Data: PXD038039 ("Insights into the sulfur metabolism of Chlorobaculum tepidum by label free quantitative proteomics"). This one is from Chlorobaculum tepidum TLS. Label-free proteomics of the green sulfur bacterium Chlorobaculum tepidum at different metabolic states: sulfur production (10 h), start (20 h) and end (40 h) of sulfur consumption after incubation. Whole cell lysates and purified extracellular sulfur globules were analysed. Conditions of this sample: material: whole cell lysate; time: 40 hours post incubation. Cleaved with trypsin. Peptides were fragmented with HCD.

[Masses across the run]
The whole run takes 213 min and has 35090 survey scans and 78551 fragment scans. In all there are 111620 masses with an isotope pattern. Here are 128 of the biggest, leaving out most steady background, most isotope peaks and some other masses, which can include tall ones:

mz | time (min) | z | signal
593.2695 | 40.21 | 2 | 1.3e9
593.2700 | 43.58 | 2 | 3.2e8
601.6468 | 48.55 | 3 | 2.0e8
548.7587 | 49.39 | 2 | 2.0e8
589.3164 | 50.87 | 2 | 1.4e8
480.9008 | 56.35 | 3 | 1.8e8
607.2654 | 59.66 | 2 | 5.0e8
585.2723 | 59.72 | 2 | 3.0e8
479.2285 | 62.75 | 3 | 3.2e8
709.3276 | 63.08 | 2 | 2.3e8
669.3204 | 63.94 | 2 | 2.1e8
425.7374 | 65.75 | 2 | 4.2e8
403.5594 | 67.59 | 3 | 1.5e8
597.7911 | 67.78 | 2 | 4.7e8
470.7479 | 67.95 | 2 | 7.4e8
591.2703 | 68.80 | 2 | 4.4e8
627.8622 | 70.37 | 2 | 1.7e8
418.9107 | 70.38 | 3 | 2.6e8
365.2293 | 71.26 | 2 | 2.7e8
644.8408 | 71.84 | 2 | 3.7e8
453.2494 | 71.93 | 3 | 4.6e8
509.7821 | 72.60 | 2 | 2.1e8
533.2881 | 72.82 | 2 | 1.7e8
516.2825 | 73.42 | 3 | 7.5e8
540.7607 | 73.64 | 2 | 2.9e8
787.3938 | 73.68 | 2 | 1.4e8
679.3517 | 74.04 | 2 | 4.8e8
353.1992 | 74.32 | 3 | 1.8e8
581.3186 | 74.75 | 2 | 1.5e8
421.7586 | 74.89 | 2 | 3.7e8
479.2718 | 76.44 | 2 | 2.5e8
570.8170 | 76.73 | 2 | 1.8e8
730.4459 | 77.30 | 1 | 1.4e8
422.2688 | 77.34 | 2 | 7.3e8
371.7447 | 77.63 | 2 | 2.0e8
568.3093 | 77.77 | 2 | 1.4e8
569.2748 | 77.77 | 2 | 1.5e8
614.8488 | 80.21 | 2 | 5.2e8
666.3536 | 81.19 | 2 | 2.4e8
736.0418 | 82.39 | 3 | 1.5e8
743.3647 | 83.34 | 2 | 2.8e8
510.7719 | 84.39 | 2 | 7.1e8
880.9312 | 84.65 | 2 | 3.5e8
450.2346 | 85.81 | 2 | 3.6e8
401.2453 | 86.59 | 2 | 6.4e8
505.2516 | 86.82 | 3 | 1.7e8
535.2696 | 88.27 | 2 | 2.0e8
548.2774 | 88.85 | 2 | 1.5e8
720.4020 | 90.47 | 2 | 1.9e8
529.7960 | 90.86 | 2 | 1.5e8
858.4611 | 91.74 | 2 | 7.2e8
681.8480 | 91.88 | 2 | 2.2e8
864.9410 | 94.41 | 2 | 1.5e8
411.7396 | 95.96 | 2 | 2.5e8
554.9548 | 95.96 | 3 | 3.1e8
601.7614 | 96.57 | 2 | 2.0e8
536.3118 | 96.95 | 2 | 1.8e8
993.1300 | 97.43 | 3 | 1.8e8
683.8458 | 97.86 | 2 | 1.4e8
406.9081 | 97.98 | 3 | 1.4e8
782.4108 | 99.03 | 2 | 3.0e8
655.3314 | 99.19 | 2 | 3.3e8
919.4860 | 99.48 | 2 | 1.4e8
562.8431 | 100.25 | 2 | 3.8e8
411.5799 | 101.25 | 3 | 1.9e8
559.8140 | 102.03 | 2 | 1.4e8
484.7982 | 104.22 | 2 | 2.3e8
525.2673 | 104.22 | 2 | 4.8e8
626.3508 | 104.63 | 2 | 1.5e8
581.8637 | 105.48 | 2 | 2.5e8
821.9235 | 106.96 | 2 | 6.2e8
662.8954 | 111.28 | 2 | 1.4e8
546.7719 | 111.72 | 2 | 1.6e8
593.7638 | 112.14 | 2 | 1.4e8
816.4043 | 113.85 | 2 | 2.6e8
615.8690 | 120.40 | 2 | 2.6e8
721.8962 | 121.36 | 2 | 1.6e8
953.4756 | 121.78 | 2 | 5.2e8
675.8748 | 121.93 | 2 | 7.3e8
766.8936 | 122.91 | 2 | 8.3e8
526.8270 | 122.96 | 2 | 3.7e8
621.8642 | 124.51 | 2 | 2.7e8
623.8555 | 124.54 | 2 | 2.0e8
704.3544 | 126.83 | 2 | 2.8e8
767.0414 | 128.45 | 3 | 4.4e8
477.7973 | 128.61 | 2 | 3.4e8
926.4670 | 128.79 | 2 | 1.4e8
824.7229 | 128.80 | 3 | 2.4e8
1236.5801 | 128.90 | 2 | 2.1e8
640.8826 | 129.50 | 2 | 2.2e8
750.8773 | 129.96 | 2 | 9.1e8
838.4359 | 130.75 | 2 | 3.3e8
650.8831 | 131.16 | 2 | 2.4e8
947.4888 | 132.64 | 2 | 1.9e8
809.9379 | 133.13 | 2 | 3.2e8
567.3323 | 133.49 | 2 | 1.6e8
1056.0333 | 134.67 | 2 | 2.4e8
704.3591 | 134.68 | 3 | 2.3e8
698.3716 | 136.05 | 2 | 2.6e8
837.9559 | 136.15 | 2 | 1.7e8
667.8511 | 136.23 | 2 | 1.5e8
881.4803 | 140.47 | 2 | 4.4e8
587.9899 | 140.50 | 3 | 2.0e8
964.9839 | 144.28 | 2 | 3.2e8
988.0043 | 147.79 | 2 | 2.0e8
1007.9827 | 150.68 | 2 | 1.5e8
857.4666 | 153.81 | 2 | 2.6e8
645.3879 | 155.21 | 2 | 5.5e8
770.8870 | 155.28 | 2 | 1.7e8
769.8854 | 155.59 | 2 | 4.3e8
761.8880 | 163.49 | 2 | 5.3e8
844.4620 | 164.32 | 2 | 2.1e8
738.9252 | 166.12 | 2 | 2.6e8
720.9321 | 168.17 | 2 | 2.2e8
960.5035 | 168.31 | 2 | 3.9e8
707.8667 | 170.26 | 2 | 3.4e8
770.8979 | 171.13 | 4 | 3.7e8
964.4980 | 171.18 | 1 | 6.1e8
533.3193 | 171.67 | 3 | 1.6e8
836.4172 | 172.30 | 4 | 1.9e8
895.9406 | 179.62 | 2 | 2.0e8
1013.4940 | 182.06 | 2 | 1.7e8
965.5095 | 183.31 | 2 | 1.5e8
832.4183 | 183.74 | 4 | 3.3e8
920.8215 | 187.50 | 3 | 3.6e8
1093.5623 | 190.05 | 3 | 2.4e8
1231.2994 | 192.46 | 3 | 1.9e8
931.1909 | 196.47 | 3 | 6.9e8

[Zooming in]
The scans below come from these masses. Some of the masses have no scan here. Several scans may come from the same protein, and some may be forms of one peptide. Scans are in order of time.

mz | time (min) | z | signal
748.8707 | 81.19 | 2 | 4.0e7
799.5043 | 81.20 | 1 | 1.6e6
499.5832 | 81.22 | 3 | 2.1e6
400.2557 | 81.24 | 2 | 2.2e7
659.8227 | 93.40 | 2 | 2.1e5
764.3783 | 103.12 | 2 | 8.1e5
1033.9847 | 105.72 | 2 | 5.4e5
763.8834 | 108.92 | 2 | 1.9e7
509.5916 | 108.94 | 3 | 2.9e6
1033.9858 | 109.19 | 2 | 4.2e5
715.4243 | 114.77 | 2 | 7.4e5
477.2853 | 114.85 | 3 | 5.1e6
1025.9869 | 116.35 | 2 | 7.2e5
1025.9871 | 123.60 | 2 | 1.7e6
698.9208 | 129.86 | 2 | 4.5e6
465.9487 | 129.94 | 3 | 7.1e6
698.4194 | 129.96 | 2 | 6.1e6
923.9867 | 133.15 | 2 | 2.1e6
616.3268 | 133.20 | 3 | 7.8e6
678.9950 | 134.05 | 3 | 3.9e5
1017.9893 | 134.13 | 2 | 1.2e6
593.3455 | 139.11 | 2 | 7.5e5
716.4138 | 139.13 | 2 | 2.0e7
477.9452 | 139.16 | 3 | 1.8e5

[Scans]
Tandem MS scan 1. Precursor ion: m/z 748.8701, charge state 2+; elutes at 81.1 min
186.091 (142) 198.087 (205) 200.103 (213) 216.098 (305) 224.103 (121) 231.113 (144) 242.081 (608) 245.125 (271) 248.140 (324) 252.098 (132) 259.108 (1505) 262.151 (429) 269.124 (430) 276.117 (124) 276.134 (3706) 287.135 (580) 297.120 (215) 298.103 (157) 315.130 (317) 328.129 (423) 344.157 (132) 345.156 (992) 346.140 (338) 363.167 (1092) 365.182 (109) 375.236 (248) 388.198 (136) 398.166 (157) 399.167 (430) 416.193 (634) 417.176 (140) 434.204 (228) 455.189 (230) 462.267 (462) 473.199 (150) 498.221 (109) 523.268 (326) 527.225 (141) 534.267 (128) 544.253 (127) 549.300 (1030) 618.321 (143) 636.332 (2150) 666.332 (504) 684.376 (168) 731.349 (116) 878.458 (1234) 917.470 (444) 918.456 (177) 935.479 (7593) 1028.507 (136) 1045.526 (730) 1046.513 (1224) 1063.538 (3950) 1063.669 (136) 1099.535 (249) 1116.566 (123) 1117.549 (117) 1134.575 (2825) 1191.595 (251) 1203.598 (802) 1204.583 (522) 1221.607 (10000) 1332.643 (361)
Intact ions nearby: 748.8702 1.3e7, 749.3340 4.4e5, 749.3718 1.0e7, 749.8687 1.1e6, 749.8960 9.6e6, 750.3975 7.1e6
Rank 1: FQSAQGELSSSLSR
Confidence: high
Assignments: 262.151 y2; 375.236 y3; 462.267 y4; 549.300 y5; 636.332 y6; 878.458 y8; 935.479 y9; 1063.538 y10; 1134.575 y11; 1221.607 y12; 276.134 b2; 363.167 b3; 434.204 b4; 245.125 y2-17; 618.321 y6-18; 917.470 y9-18; 918.456 y9-17; 1045.526 y10-18; 1046.513 y10-17; 523.268 y10-18^2; 1116.566 y11-18; 1117.549 y11-17; 1203.598 y12-18; 1204.583 y12-17; 1332.643 y13-17; 666.332 y13-18^2; 259.108 b2-17; 345.156 b3-18; 346.140 b3-17; 416.193 b4-18; 417.176 b4-17; 544.253 b5-18; 248.140 a2; 198.087 internal QS-18; 200.103 internal AQ; 216.098 internal QS; 269.124 internal QSA-18; 287.135 internal QSA; 297.120 internal QGE-18; 315.130 internal QGE; 344.157 internal SAQG

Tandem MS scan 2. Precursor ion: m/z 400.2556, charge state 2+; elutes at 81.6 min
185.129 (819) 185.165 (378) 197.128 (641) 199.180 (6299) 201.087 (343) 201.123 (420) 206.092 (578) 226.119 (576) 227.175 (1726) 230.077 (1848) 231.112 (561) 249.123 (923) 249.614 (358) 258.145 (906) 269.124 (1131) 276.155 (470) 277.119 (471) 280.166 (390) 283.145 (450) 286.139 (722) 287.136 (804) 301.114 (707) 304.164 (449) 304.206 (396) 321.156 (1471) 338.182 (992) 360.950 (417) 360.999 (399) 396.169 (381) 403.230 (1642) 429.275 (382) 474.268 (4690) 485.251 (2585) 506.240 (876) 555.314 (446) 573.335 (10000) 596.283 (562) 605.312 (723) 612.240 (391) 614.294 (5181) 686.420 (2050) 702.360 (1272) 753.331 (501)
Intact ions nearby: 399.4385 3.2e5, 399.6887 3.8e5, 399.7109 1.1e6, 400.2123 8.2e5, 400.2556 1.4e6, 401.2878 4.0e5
Rank 1: LLVAVER
Confidence: high
Assignments: 304.164 y2; 403.230 y3; 474.268 y4; 573.335 y5; 686.420 y6; 227.175 b2; 287.136 y2-17; 199.180 a2

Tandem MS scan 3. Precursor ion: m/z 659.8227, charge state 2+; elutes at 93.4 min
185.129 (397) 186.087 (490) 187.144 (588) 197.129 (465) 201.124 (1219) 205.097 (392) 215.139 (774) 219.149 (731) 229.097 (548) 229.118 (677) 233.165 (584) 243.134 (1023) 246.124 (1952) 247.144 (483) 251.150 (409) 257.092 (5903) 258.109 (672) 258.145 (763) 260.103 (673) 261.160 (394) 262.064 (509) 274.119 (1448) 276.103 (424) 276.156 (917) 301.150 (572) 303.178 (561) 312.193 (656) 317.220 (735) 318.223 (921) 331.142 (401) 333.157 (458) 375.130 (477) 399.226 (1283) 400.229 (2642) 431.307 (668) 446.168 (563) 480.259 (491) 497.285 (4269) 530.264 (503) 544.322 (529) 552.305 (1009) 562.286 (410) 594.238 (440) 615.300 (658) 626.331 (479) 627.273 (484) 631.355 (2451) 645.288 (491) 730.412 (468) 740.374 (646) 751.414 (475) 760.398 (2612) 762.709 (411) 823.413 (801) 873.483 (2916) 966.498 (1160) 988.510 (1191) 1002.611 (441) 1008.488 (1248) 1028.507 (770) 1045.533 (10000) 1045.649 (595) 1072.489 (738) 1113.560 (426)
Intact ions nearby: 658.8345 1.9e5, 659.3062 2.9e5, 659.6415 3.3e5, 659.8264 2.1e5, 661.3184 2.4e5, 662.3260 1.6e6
Rank 1: AW[+15.9949]GDLESQLQR
Confidence: medium
Assignments: 303.178 y2; 544.322 y4; 631.355 y5; 760.398 y6; 873.483 y7; 988.510 y8; 1045.533 y9; 274.119 b2; 331.142 b3; 446.168 b4; 1028.507 y9-17; 615.300 y10-18^2; 246.124 a2; 375.130 internal W[+15.9949]GD

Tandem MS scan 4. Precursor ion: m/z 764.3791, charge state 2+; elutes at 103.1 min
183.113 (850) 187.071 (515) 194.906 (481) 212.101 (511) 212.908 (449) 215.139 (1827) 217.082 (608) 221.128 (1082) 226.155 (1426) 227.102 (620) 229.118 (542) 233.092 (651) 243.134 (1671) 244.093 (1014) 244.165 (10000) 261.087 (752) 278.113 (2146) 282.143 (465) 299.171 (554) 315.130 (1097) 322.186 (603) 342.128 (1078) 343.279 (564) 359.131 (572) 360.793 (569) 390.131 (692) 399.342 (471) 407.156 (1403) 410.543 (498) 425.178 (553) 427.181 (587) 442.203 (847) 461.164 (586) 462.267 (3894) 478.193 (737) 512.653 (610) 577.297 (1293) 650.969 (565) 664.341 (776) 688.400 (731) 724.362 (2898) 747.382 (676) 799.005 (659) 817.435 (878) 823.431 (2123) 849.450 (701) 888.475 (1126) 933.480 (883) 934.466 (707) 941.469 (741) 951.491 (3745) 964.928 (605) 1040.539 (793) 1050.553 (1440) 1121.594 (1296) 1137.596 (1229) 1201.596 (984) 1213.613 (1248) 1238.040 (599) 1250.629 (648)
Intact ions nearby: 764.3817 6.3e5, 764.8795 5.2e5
Rank 1: YNEAVQVFN[+0.9840]SSIR
Confidence: high
Assignments: 462.267 y4; 577.297 y5; 724.362 y6; 823.431 y7; 951.491 y8; 1050.553 y9; 1121.594 y10; 1250.629 y11; 278.113 b2; 407.156 b3; 478.193 b4; 933.480 y8-18; 934.466 y8-17; 261.087 b2-17; 390.131 b3-17; 461.164 b4-17; 299.171 internal AVQ; 315.130 internal NEA

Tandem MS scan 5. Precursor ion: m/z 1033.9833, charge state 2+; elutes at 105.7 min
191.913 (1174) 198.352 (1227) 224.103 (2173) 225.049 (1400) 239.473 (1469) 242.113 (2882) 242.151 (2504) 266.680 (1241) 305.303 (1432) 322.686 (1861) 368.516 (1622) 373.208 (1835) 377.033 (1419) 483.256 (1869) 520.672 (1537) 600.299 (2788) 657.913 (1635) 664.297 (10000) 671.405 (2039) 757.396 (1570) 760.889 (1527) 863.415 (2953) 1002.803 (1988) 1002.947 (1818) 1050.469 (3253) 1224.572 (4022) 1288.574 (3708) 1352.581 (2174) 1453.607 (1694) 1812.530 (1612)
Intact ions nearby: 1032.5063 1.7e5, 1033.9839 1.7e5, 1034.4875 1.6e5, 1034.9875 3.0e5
Rank 1: ATSIQLTPEM[+15.9949]LSDPDAM[+15.9949]SK
Confidence: low
Assignments: 664.297 y6; 1352.581 y12; 1453.607 y13; 373.208 b4; 600.299 y6-64; 1288.574 y12-64; 242.113 b3-18; 483.256 b5-18

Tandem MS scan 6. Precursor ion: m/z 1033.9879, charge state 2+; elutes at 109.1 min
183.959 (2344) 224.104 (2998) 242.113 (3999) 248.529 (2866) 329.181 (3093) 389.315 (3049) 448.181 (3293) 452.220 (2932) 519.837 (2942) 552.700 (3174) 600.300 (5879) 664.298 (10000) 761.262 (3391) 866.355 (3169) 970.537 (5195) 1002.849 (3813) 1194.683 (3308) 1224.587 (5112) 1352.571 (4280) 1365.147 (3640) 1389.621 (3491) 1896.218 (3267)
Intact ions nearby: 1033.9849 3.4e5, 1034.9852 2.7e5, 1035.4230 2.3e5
Rank 1: ATSIQLTPEM[+15.9949]LSDPDAM[+15.9949]SK
Confidence: low
Assignments: 452.220 y4; 664.298 y6; 866.355 y8; 1352.571 y12; 600.300 y6-64; 1389.621 y13-64; 242.113 b3-18; 329.181 internal SIQ

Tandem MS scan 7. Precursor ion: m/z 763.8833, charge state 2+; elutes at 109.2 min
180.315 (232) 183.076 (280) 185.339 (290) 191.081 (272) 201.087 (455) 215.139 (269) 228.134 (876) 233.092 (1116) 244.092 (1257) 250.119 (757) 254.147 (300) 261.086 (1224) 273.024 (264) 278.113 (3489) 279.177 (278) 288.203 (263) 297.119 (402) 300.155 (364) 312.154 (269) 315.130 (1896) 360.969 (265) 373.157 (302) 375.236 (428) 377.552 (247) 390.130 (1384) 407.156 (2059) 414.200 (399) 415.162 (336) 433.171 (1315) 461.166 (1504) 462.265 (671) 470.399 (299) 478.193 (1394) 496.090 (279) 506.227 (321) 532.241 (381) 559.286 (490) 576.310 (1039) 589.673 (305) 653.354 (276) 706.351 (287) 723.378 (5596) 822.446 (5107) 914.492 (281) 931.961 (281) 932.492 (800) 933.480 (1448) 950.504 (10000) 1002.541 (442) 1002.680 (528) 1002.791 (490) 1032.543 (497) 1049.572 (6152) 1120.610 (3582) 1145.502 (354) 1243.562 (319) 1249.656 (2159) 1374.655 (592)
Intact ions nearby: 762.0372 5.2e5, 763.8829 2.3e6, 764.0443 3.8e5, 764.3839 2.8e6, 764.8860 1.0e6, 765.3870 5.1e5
Relative to scan 4, the neutral mass is about 0.99 Da lighter. The peaks in common include that scan's b2, b3, b4 and y4. Moved by the same mass: scan 4's y5 to 576.310, y6 to 723.378, y7 to 822.446, y8 to 950.504, y9 to 1049.572.
Rank 1: YNEAVQVFNSSIR
Confidence: high
Assignments: 288.203 y2; 375.236 y3; 462.265 y4; 576.310 y5; 723.378 y6; 822.446 y7; 950.504 y8; 1049.572 y9; 1120.610 y10; 1249.656 y11; 278.113 b2; 407.156 b3; 478.193 b4; 559.286 y5-17; 706.351 y6-17; 932.492 y8-18; 933.480 y8-17; 1032.543 y9-17; 261.086 b2-17; 390.130 b3-17; 461.166 b4-17; 250.119 a2; 183.076 internal EA-18; 201.087 internal EA; 228.134 internal VQ; 244.092 internal NE; 297.119 internal NEA-18; 300.155 internal EAV; 315.130 internal NEA; 414.200 internal NEAV

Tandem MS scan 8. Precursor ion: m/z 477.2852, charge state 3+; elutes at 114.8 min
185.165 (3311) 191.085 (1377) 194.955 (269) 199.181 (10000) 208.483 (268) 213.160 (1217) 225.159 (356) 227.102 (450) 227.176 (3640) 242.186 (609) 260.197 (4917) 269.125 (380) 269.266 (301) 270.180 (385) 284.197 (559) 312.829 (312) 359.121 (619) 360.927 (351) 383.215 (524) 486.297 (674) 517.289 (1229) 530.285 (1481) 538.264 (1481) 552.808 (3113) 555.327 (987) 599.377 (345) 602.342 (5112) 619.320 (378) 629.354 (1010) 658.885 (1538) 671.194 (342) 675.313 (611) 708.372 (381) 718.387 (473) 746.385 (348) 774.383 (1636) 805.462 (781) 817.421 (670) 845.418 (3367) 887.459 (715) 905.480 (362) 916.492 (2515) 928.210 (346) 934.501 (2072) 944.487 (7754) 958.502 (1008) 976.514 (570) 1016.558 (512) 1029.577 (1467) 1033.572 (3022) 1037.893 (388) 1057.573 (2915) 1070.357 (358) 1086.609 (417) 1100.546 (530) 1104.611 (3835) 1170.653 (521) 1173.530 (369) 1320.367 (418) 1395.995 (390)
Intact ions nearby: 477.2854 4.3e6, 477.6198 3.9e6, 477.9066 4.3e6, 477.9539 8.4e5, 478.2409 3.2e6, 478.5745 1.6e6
Against scan 2, this peptide measures about 630.34 Da heavier. The peaks in common include that scan's b2. Shifted by that mass: that scan's y2 to 934.501 (y7 here), y3 to 1033.572 (y8 here), y4 to 1104.611 (y9 here).
Rank 1: LLVAVERYPELK
Confidence: high
Assignments: 260.197 y2; 486.297 y4; 805.462 y6; 934.501 y7; 1033.572 y8; 517.289 y8^2; 1104.611 y9; 552.808 y9^2; 602.342 y10^2; 658.885 y11^2; 227.176 b2; 1170.653 b10; 242.186 y2-18; 916.492 y7-18; 199.181 a2; 185.165 internal LV-28; 213.160 internal LV; 227.102 internal PE; 270.180 internal VAV; 284.197 internal LVA
Likely also present: SMINDELVFAHR, 3+, precursor 477.91. Ions: 383.215 y3; 530.285 y4; 629.354 y5; 1100.546 y9

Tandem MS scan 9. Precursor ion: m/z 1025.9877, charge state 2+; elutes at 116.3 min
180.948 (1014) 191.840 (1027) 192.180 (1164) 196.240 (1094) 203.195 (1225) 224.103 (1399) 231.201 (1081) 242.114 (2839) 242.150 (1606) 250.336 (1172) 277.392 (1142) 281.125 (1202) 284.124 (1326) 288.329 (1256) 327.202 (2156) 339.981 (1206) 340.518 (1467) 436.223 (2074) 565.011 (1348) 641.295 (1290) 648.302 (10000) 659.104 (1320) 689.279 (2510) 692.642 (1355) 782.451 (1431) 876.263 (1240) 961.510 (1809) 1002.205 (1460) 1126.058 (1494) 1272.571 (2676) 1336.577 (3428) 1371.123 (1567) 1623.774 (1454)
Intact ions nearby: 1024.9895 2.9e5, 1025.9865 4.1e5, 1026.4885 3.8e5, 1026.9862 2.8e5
Rank 1: ATSIQLTPEM[+15.9949]LSDPDAMSK
Confidence: low
Assignments: 436.223 y4; 648.302 y6; 1336.577 y12; 1272.571 y12-64; 242.114 b3-18; 284.124 internal PDA; 689.279 internal PEM[+15.9949]LSD

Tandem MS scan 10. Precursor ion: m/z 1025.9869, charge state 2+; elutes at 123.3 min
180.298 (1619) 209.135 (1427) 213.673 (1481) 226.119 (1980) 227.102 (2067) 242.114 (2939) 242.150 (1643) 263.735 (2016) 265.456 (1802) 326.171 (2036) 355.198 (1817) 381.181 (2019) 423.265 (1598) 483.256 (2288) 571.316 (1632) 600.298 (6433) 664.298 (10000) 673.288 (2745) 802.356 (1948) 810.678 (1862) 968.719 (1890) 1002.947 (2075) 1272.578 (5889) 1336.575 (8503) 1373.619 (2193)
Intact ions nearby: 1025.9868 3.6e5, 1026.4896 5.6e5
Rank 1: ATSIQLTPEMLSDPDAM[+15.9949]SK
Confidence: low
Assignments: 381.181 y3; 664.298 y6; 1336.575 y12; 600.298 y6-64; 802.356 y8-64; 1272.578 y12-64; 1373.619 y13-64; 242.114 b3-18; 355.198 b4-18; 483.256 b5-18; 673.288 internal PEMLSD

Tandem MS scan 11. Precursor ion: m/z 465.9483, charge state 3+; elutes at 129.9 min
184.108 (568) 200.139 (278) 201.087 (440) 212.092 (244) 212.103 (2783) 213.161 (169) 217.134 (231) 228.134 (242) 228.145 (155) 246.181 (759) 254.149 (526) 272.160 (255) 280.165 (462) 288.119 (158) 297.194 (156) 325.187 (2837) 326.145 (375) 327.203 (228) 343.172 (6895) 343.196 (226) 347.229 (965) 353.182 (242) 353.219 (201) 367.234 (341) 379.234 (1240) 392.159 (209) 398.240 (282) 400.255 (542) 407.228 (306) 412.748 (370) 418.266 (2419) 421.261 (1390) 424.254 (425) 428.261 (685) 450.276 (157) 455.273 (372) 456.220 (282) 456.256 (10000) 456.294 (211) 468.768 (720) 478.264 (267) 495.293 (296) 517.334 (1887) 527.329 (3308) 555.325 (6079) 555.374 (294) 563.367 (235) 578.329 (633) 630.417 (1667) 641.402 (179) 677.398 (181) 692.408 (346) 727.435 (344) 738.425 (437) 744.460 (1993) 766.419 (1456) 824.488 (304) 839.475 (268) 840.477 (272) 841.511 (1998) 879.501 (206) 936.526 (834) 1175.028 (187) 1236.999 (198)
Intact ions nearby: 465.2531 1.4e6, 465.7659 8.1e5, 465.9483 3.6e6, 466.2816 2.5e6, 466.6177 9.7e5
Rank 1: RADLVPNLVATVK
Confidence: high
Assignments: 246.181 y2; 347.229 y3; 418.266 y4; 517.334 y5; 630.417 y6; 744.460 y7; 841.511 y8; 421.261 y8^2; 228.145 b2; 343.172 b3; 456.256 b4; 555.325 b5; 766.419 b7; 879.501 b8; 400.255 y4-18; 727.435 y7-17; 824.488 y8-17; 412.748 y8-17^2; 326.145 b3-17; 428.261 a4; 527.329 a5; 738.425 a7; 184.108 internal PN-28; 200.139 internal NL-28; 212.103 internal PN; 213.161 internal LV; 228.134 internal NL; 254.149 internal VAT-18; 272.160 internal VAT; 325.187 internal PNL; 327.203 internal NLV; 398.240 internal NLVA; 424.254 internal LVPN; 495.293 internal PNLVA
Likely also present: ASAEVPFELFKR, 3+, precursor 465.25. Ions: 563.367 y4; 692.408 y5; 839.475 y6; 936.526 y7

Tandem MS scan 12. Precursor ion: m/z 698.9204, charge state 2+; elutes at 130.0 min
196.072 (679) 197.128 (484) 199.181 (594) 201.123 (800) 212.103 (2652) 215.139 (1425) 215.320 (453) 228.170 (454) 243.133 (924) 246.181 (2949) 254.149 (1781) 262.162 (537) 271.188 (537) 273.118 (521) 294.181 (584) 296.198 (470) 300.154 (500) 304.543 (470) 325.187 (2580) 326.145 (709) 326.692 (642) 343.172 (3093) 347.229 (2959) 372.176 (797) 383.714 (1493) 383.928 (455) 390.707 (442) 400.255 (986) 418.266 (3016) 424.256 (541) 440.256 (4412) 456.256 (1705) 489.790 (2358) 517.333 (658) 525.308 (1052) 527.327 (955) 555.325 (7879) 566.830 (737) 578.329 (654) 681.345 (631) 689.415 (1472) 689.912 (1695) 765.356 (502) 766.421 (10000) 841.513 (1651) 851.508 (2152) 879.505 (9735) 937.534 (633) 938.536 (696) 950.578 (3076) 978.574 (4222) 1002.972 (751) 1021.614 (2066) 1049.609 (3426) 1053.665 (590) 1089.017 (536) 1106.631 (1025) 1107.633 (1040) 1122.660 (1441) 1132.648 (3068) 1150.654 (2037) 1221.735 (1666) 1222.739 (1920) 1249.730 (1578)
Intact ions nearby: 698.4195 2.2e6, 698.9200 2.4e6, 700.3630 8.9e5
Rank 1: RADLVPNLVATVK with an M+1 precursor
Confidence: high
Assignments: 246.181 y2; 347.229 y3; 418.266 y4; 517.333 y5; 841.513 y8; 1053.665 y10; 343.172 b3; 456.256 b4; 555.325 b5; 326.692 b6^2; 766.421 b7; 383.714 b7^2; 879.505 b8; 440.256 b8^2; 978.574 b9; 489.790 b9^2; 1049.609 b10; 525.308 b10^2; 1150.654 b11; 1249.730 b12; 228.170 y2-18; 400.255 y4-18; 326.145 b3-17; 1132.648 b11-18; 566.830 b11-18^2; 527.327 a5; 851.508 a8; 950.578 a9; 1021.614 a10; 1122.660 a11; 1221.735 a12; 689.415 prec-18^2; 689.912 prec-17^2; 197.128 internal VP; 201.123 internal TV; 212.103 internal PN; 300.154 internal ADL; 325.187 internal PNL; 424.256 internal LVPN; 1222.739 a12 isotope

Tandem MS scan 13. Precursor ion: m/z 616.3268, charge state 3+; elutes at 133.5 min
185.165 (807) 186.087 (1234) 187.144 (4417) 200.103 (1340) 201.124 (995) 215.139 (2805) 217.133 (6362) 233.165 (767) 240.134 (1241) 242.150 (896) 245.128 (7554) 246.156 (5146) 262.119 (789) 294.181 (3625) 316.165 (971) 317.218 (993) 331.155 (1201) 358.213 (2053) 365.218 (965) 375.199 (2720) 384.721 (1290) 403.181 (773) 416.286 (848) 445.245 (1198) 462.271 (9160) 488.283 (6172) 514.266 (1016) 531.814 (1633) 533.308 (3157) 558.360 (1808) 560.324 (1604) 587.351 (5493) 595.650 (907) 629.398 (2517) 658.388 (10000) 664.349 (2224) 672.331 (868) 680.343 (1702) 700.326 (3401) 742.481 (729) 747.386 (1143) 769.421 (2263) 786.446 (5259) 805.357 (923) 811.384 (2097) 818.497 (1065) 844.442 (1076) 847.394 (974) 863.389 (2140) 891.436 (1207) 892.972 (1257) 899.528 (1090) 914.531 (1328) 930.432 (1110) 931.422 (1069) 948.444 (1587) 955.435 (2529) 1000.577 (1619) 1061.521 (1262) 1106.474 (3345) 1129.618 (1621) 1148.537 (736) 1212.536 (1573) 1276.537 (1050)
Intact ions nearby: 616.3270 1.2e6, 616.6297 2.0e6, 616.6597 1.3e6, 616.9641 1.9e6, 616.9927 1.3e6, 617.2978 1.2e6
Rank 1: GAANFEKETLQAVIEAR
Confidence: high
Assignments: 246.156 y2; 375.199 y3; 488.283 y4; 587.351 y5; 294.181 y5^2; 658.388 y6; 786.446 y7; 899.528 y8; 1000.577 y9; 1129.618 y10; 200.103 b3; 847.394 b8; 948.444 b9; 1061.521 b10; 680.343 b13^2; 769.421 y7-17; 384.721 y7-18^2; 930.432 b9-18; 931.422 b9-17
Likely also present: EERDAVYAGDIAAAVGLK, 3+, precursor 616.66. Ions: 317.218 y3; 416.286 y4; 558.360 y6; 629.398 y7; 700.326 b6; 742.481 y8; 863.389 b7; 914.531 y10; 1106.474 b10

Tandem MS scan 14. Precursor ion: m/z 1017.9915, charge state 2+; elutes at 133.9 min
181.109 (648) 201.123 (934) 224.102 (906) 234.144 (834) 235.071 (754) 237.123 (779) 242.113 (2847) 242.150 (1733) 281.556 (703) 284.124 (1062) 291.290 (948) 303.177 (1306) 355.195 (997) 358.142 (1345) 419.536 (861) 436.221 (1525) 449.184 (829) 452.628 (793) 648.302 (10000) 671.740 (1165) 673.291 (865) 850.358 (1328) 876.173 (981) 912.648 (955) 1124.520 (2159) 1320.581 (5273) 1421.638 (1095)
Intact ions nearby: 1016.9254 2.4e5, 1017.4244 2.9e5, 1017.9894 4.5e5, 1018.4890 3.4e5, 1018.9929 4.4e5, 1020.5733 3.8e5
Rank 1: ATSIQLTPEMLSDPDAMSK
Confidence: fairly high
Assignments: 234.144 y2; 436.221 y4; 648.302 y6; 850.358 y8; 1320.581 y12; 1421.638 y13; 242.113 b3-18; 355.195 b4-18; 201.123 internal SI; 242.150 internal IQ; 284.124 internal PDA; 358.142 internal PEM

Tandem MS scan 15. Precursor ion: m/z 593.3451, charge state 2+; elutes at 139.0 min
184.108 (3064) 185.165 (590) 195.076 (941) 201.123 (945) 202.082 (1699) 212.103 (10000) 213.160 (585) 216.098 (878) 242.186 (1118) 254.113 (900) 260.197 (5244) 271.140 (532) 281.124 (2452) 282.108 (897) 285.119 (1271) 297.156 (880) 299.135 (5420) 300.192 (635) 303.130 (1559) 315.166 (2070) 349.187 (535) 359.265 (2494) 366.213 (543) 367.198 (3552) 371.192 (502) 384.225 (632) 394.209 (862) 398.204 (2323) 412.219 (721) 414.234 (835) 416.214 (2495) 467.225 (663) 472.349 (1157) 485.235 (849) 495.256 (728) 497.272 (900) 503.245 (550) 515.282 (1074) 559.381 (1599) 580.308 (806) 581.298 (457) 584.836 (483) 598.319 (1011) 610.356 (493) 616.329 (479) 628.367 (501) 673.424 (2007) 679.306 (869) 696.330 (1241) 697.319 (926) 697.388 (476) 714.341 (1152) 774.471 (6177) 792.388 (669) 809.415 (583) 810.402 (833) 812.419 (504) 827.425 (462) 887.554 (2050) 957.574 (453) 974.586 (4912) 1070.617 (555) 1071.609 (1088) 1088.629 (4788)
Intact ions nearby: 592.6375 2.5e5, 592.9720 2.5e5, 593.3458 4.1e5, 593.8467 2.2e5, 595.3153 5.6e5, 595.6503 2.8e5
Rank 1: PNSLTNSLVLK
Confidence: high
Assignments: 260.197 y2; 359.265 y3; 472.349 y4; 559.381 y5; 673.424 y6; 774.471 y7; 887.554 y8; 974.586 y9; 1088.629 y10; 212.103 b2; 299.135 b3; 412.219 b4; 714.341 b7; 827.425 b8; 242.186 y2-18; 1070.617 y10-18; 1071.609 y10-17; 195.076 b2-17; 281.124 b3-18; 282.108 b3-17; 394.209 b4-18; 495.256 b5-18; 696.330 b7-18; 697.319 b7-17; 809.415 b8-18; 810.402 b8-17; 184.108 a2; 271.140 a3; 384.225 a4; 584.836 prec-17^2; 185.165 internal LV-28; 201.123 internal SL; 202.082 internal NS; 213.160 internal LV; 216.098 internal TN; 285.119 internal TNS-18; 297.156 internal NSL-18; 300.192 internal SLV; 303.130 internal TNS; 315.166 internal NSL; 414.234 internal NSLV; 416.214 internal NSLT

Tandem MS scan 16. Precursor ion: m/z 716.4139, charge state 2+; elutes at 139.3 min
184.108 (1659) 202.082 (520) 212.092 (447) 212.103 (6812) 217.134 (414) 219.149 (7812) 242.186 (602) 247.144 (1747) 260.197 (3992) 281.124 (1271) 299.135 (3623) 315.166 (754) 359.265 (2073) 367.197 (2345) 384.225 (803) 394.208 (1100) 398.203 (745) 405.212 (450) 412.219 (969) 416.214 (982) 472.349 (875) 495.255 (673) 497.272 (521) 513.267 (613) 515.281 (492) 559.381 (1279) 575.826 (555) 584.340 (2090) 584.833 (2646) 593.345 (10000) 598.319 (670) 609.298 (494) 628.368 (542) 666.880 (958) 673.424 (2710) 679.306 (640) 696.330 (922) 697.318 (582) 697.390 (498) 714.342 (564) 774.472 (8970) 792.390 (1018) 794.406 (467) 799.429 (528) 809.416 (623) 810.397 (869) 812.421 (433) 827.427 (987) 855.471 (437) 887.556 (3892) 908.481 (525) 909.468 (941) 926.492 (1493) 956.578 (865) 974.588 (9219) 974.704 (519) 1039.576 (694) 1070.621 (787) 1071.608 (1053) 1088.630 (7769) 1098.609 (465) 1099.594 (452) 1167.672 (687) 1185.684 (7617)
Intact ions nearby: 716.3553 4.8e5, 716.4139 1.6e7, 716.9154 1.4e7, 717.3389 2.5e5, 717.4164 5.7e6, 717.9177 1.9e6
Against scan 15, this peptide measures about 246.14 Da heavier. The two peak together, so the shorter may have broken off the longer in the ion source. Shared peaks include that scan's y3, y4, y5, y6, y7, y8, y9 and y10.
Rank 1: VFPNSLTNSLVLK
Confidence: high
Assignments: 260.197 y2; 359.265 y3; 472.349 y4; 559.381 y5; 673.424 y6; 774.472 y7; 887.556 y8; 974.588 y9; 1088.630 y10; 1185.684 y11; 593.345 y11^2; 666.880 y12^2; 247.144 b2; 242.186 y2-18; 956.578 y9-18; 1070.621 y10-18; 1071.608 y10-17; 1167.672 y11-18; 584.340 y11-18^2; 584.833 y11-17^2; 219.149 a2; 184.108 internal PN-28; 202.082 internal NS; 212.103 internal PN; 281.124 internal PNS-18; 299.135 internal PNS; 315.166 internal NSL; 412.219 internal PNSL; 416.214 internal NSLT; 513.267 internal PNSLT

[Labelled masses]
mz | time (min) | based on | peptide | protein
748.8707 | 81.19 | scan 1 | FQSAQGELSSSLSR | LemA family protein (Q4W537)
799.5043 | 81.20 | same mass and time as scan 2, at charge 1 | LLVAVER | LemA family protein (Q4W537)
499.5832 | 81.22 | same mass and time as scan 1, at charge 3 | FQSAQGELSSSLSR | LemA family protein (Q4W537)
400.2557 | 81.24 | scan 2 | LLVAVER | LemA family protein (Q4W537)
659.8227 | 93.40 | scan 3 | AW[+15.9949]GDLESQLQR (uncertain) | LemA family protein (Q4W537), if the peptide is right
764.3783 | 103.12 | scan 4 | YNEAVQVFN[+0.9840]SSIR | LemA family protein (Q4W537)
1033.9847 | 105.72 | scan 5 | ATSIQLTPEM[+15.9949]LSDPDAM[+15.9949]SK (uncertain) | LemA family protein (Q4W537), if the peptide is right
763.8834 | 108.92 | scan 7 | YNEAVQVFNSSIR | LemA family protein (Q4W537)
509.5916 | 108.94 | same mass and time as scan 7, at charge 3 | YNEAVQVFNSSIR | LemA family protein (Q4W537)
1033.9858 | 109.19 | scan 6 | ATSIQLTPEM[+15.9949]LSDPDAM[+15.9949]SK (uncertain) | LemA family protein (Q4W537), if the peptide is right
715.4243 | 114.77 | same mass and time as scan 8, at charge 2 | LLVAVERYPELK | LemA family protein (Q4W537)
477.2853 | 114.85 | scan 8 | LLVAVERYPELK | LemA family protein (Q4W537)
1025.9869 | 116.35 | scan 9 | ATSIQLTPEM[+15.9949]LSDPDAMSK (uncertain) | LemA family protein (Q4W537), if the peptide is right
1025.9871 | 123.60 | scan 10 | ATSIQLTPEMLSDPDAM[+15.9949]SK (uncertain) | LemA family protein (Q4W537), if the peptide is right
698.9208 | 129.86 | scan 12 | RADLVPNLVATVK with an M+1 precursor | LemA family protein (Q4W537)
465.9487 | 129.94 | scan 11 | RADLVPNLVATVK | LemA family protein (Q4W537)
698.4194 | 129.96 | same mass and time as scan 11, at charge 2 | RADLVPNLVATVK | LemA family protein (Q4W537)
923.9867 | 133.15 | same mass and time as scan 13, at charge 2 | GAANFEKETLQAVIEAR | LemA family protein (Q4W537)
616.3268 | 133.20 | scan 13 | GAANFEKETLQAVIEAR | LemA family protein (Q4W537)
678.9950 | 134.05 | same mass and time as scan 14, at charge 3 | ATSIQLTPEMLSDPDAMSK | LemA family protein (Q4W537)
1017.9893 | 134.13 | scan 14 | ATSIQLTPEMLSDPDAMSK | LemA family protein (Q4W537)
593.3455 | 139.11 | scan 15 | PNSLTNSLVLK | LemA family protein (Q4W537)
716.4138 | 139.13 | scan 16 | VFPNSLTNSLVLK | LemA family protein (Q4W537)
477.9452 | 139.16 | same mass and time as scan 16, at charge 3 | VFPNSLTNSLVLK | LemA family protein (Q4W537)

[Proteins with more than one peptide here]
- Scans 1, 2, 4, 7, 8, 11, 12, 13, 14, 15 and 16: 9 peptides of LemA family protein (CT1790.1, Q4W537). These scans cover residues 47-76, 79-123 and 149-174 of its 195 residues. Scans 3, 5, 6, 9 and 10 may belong here too.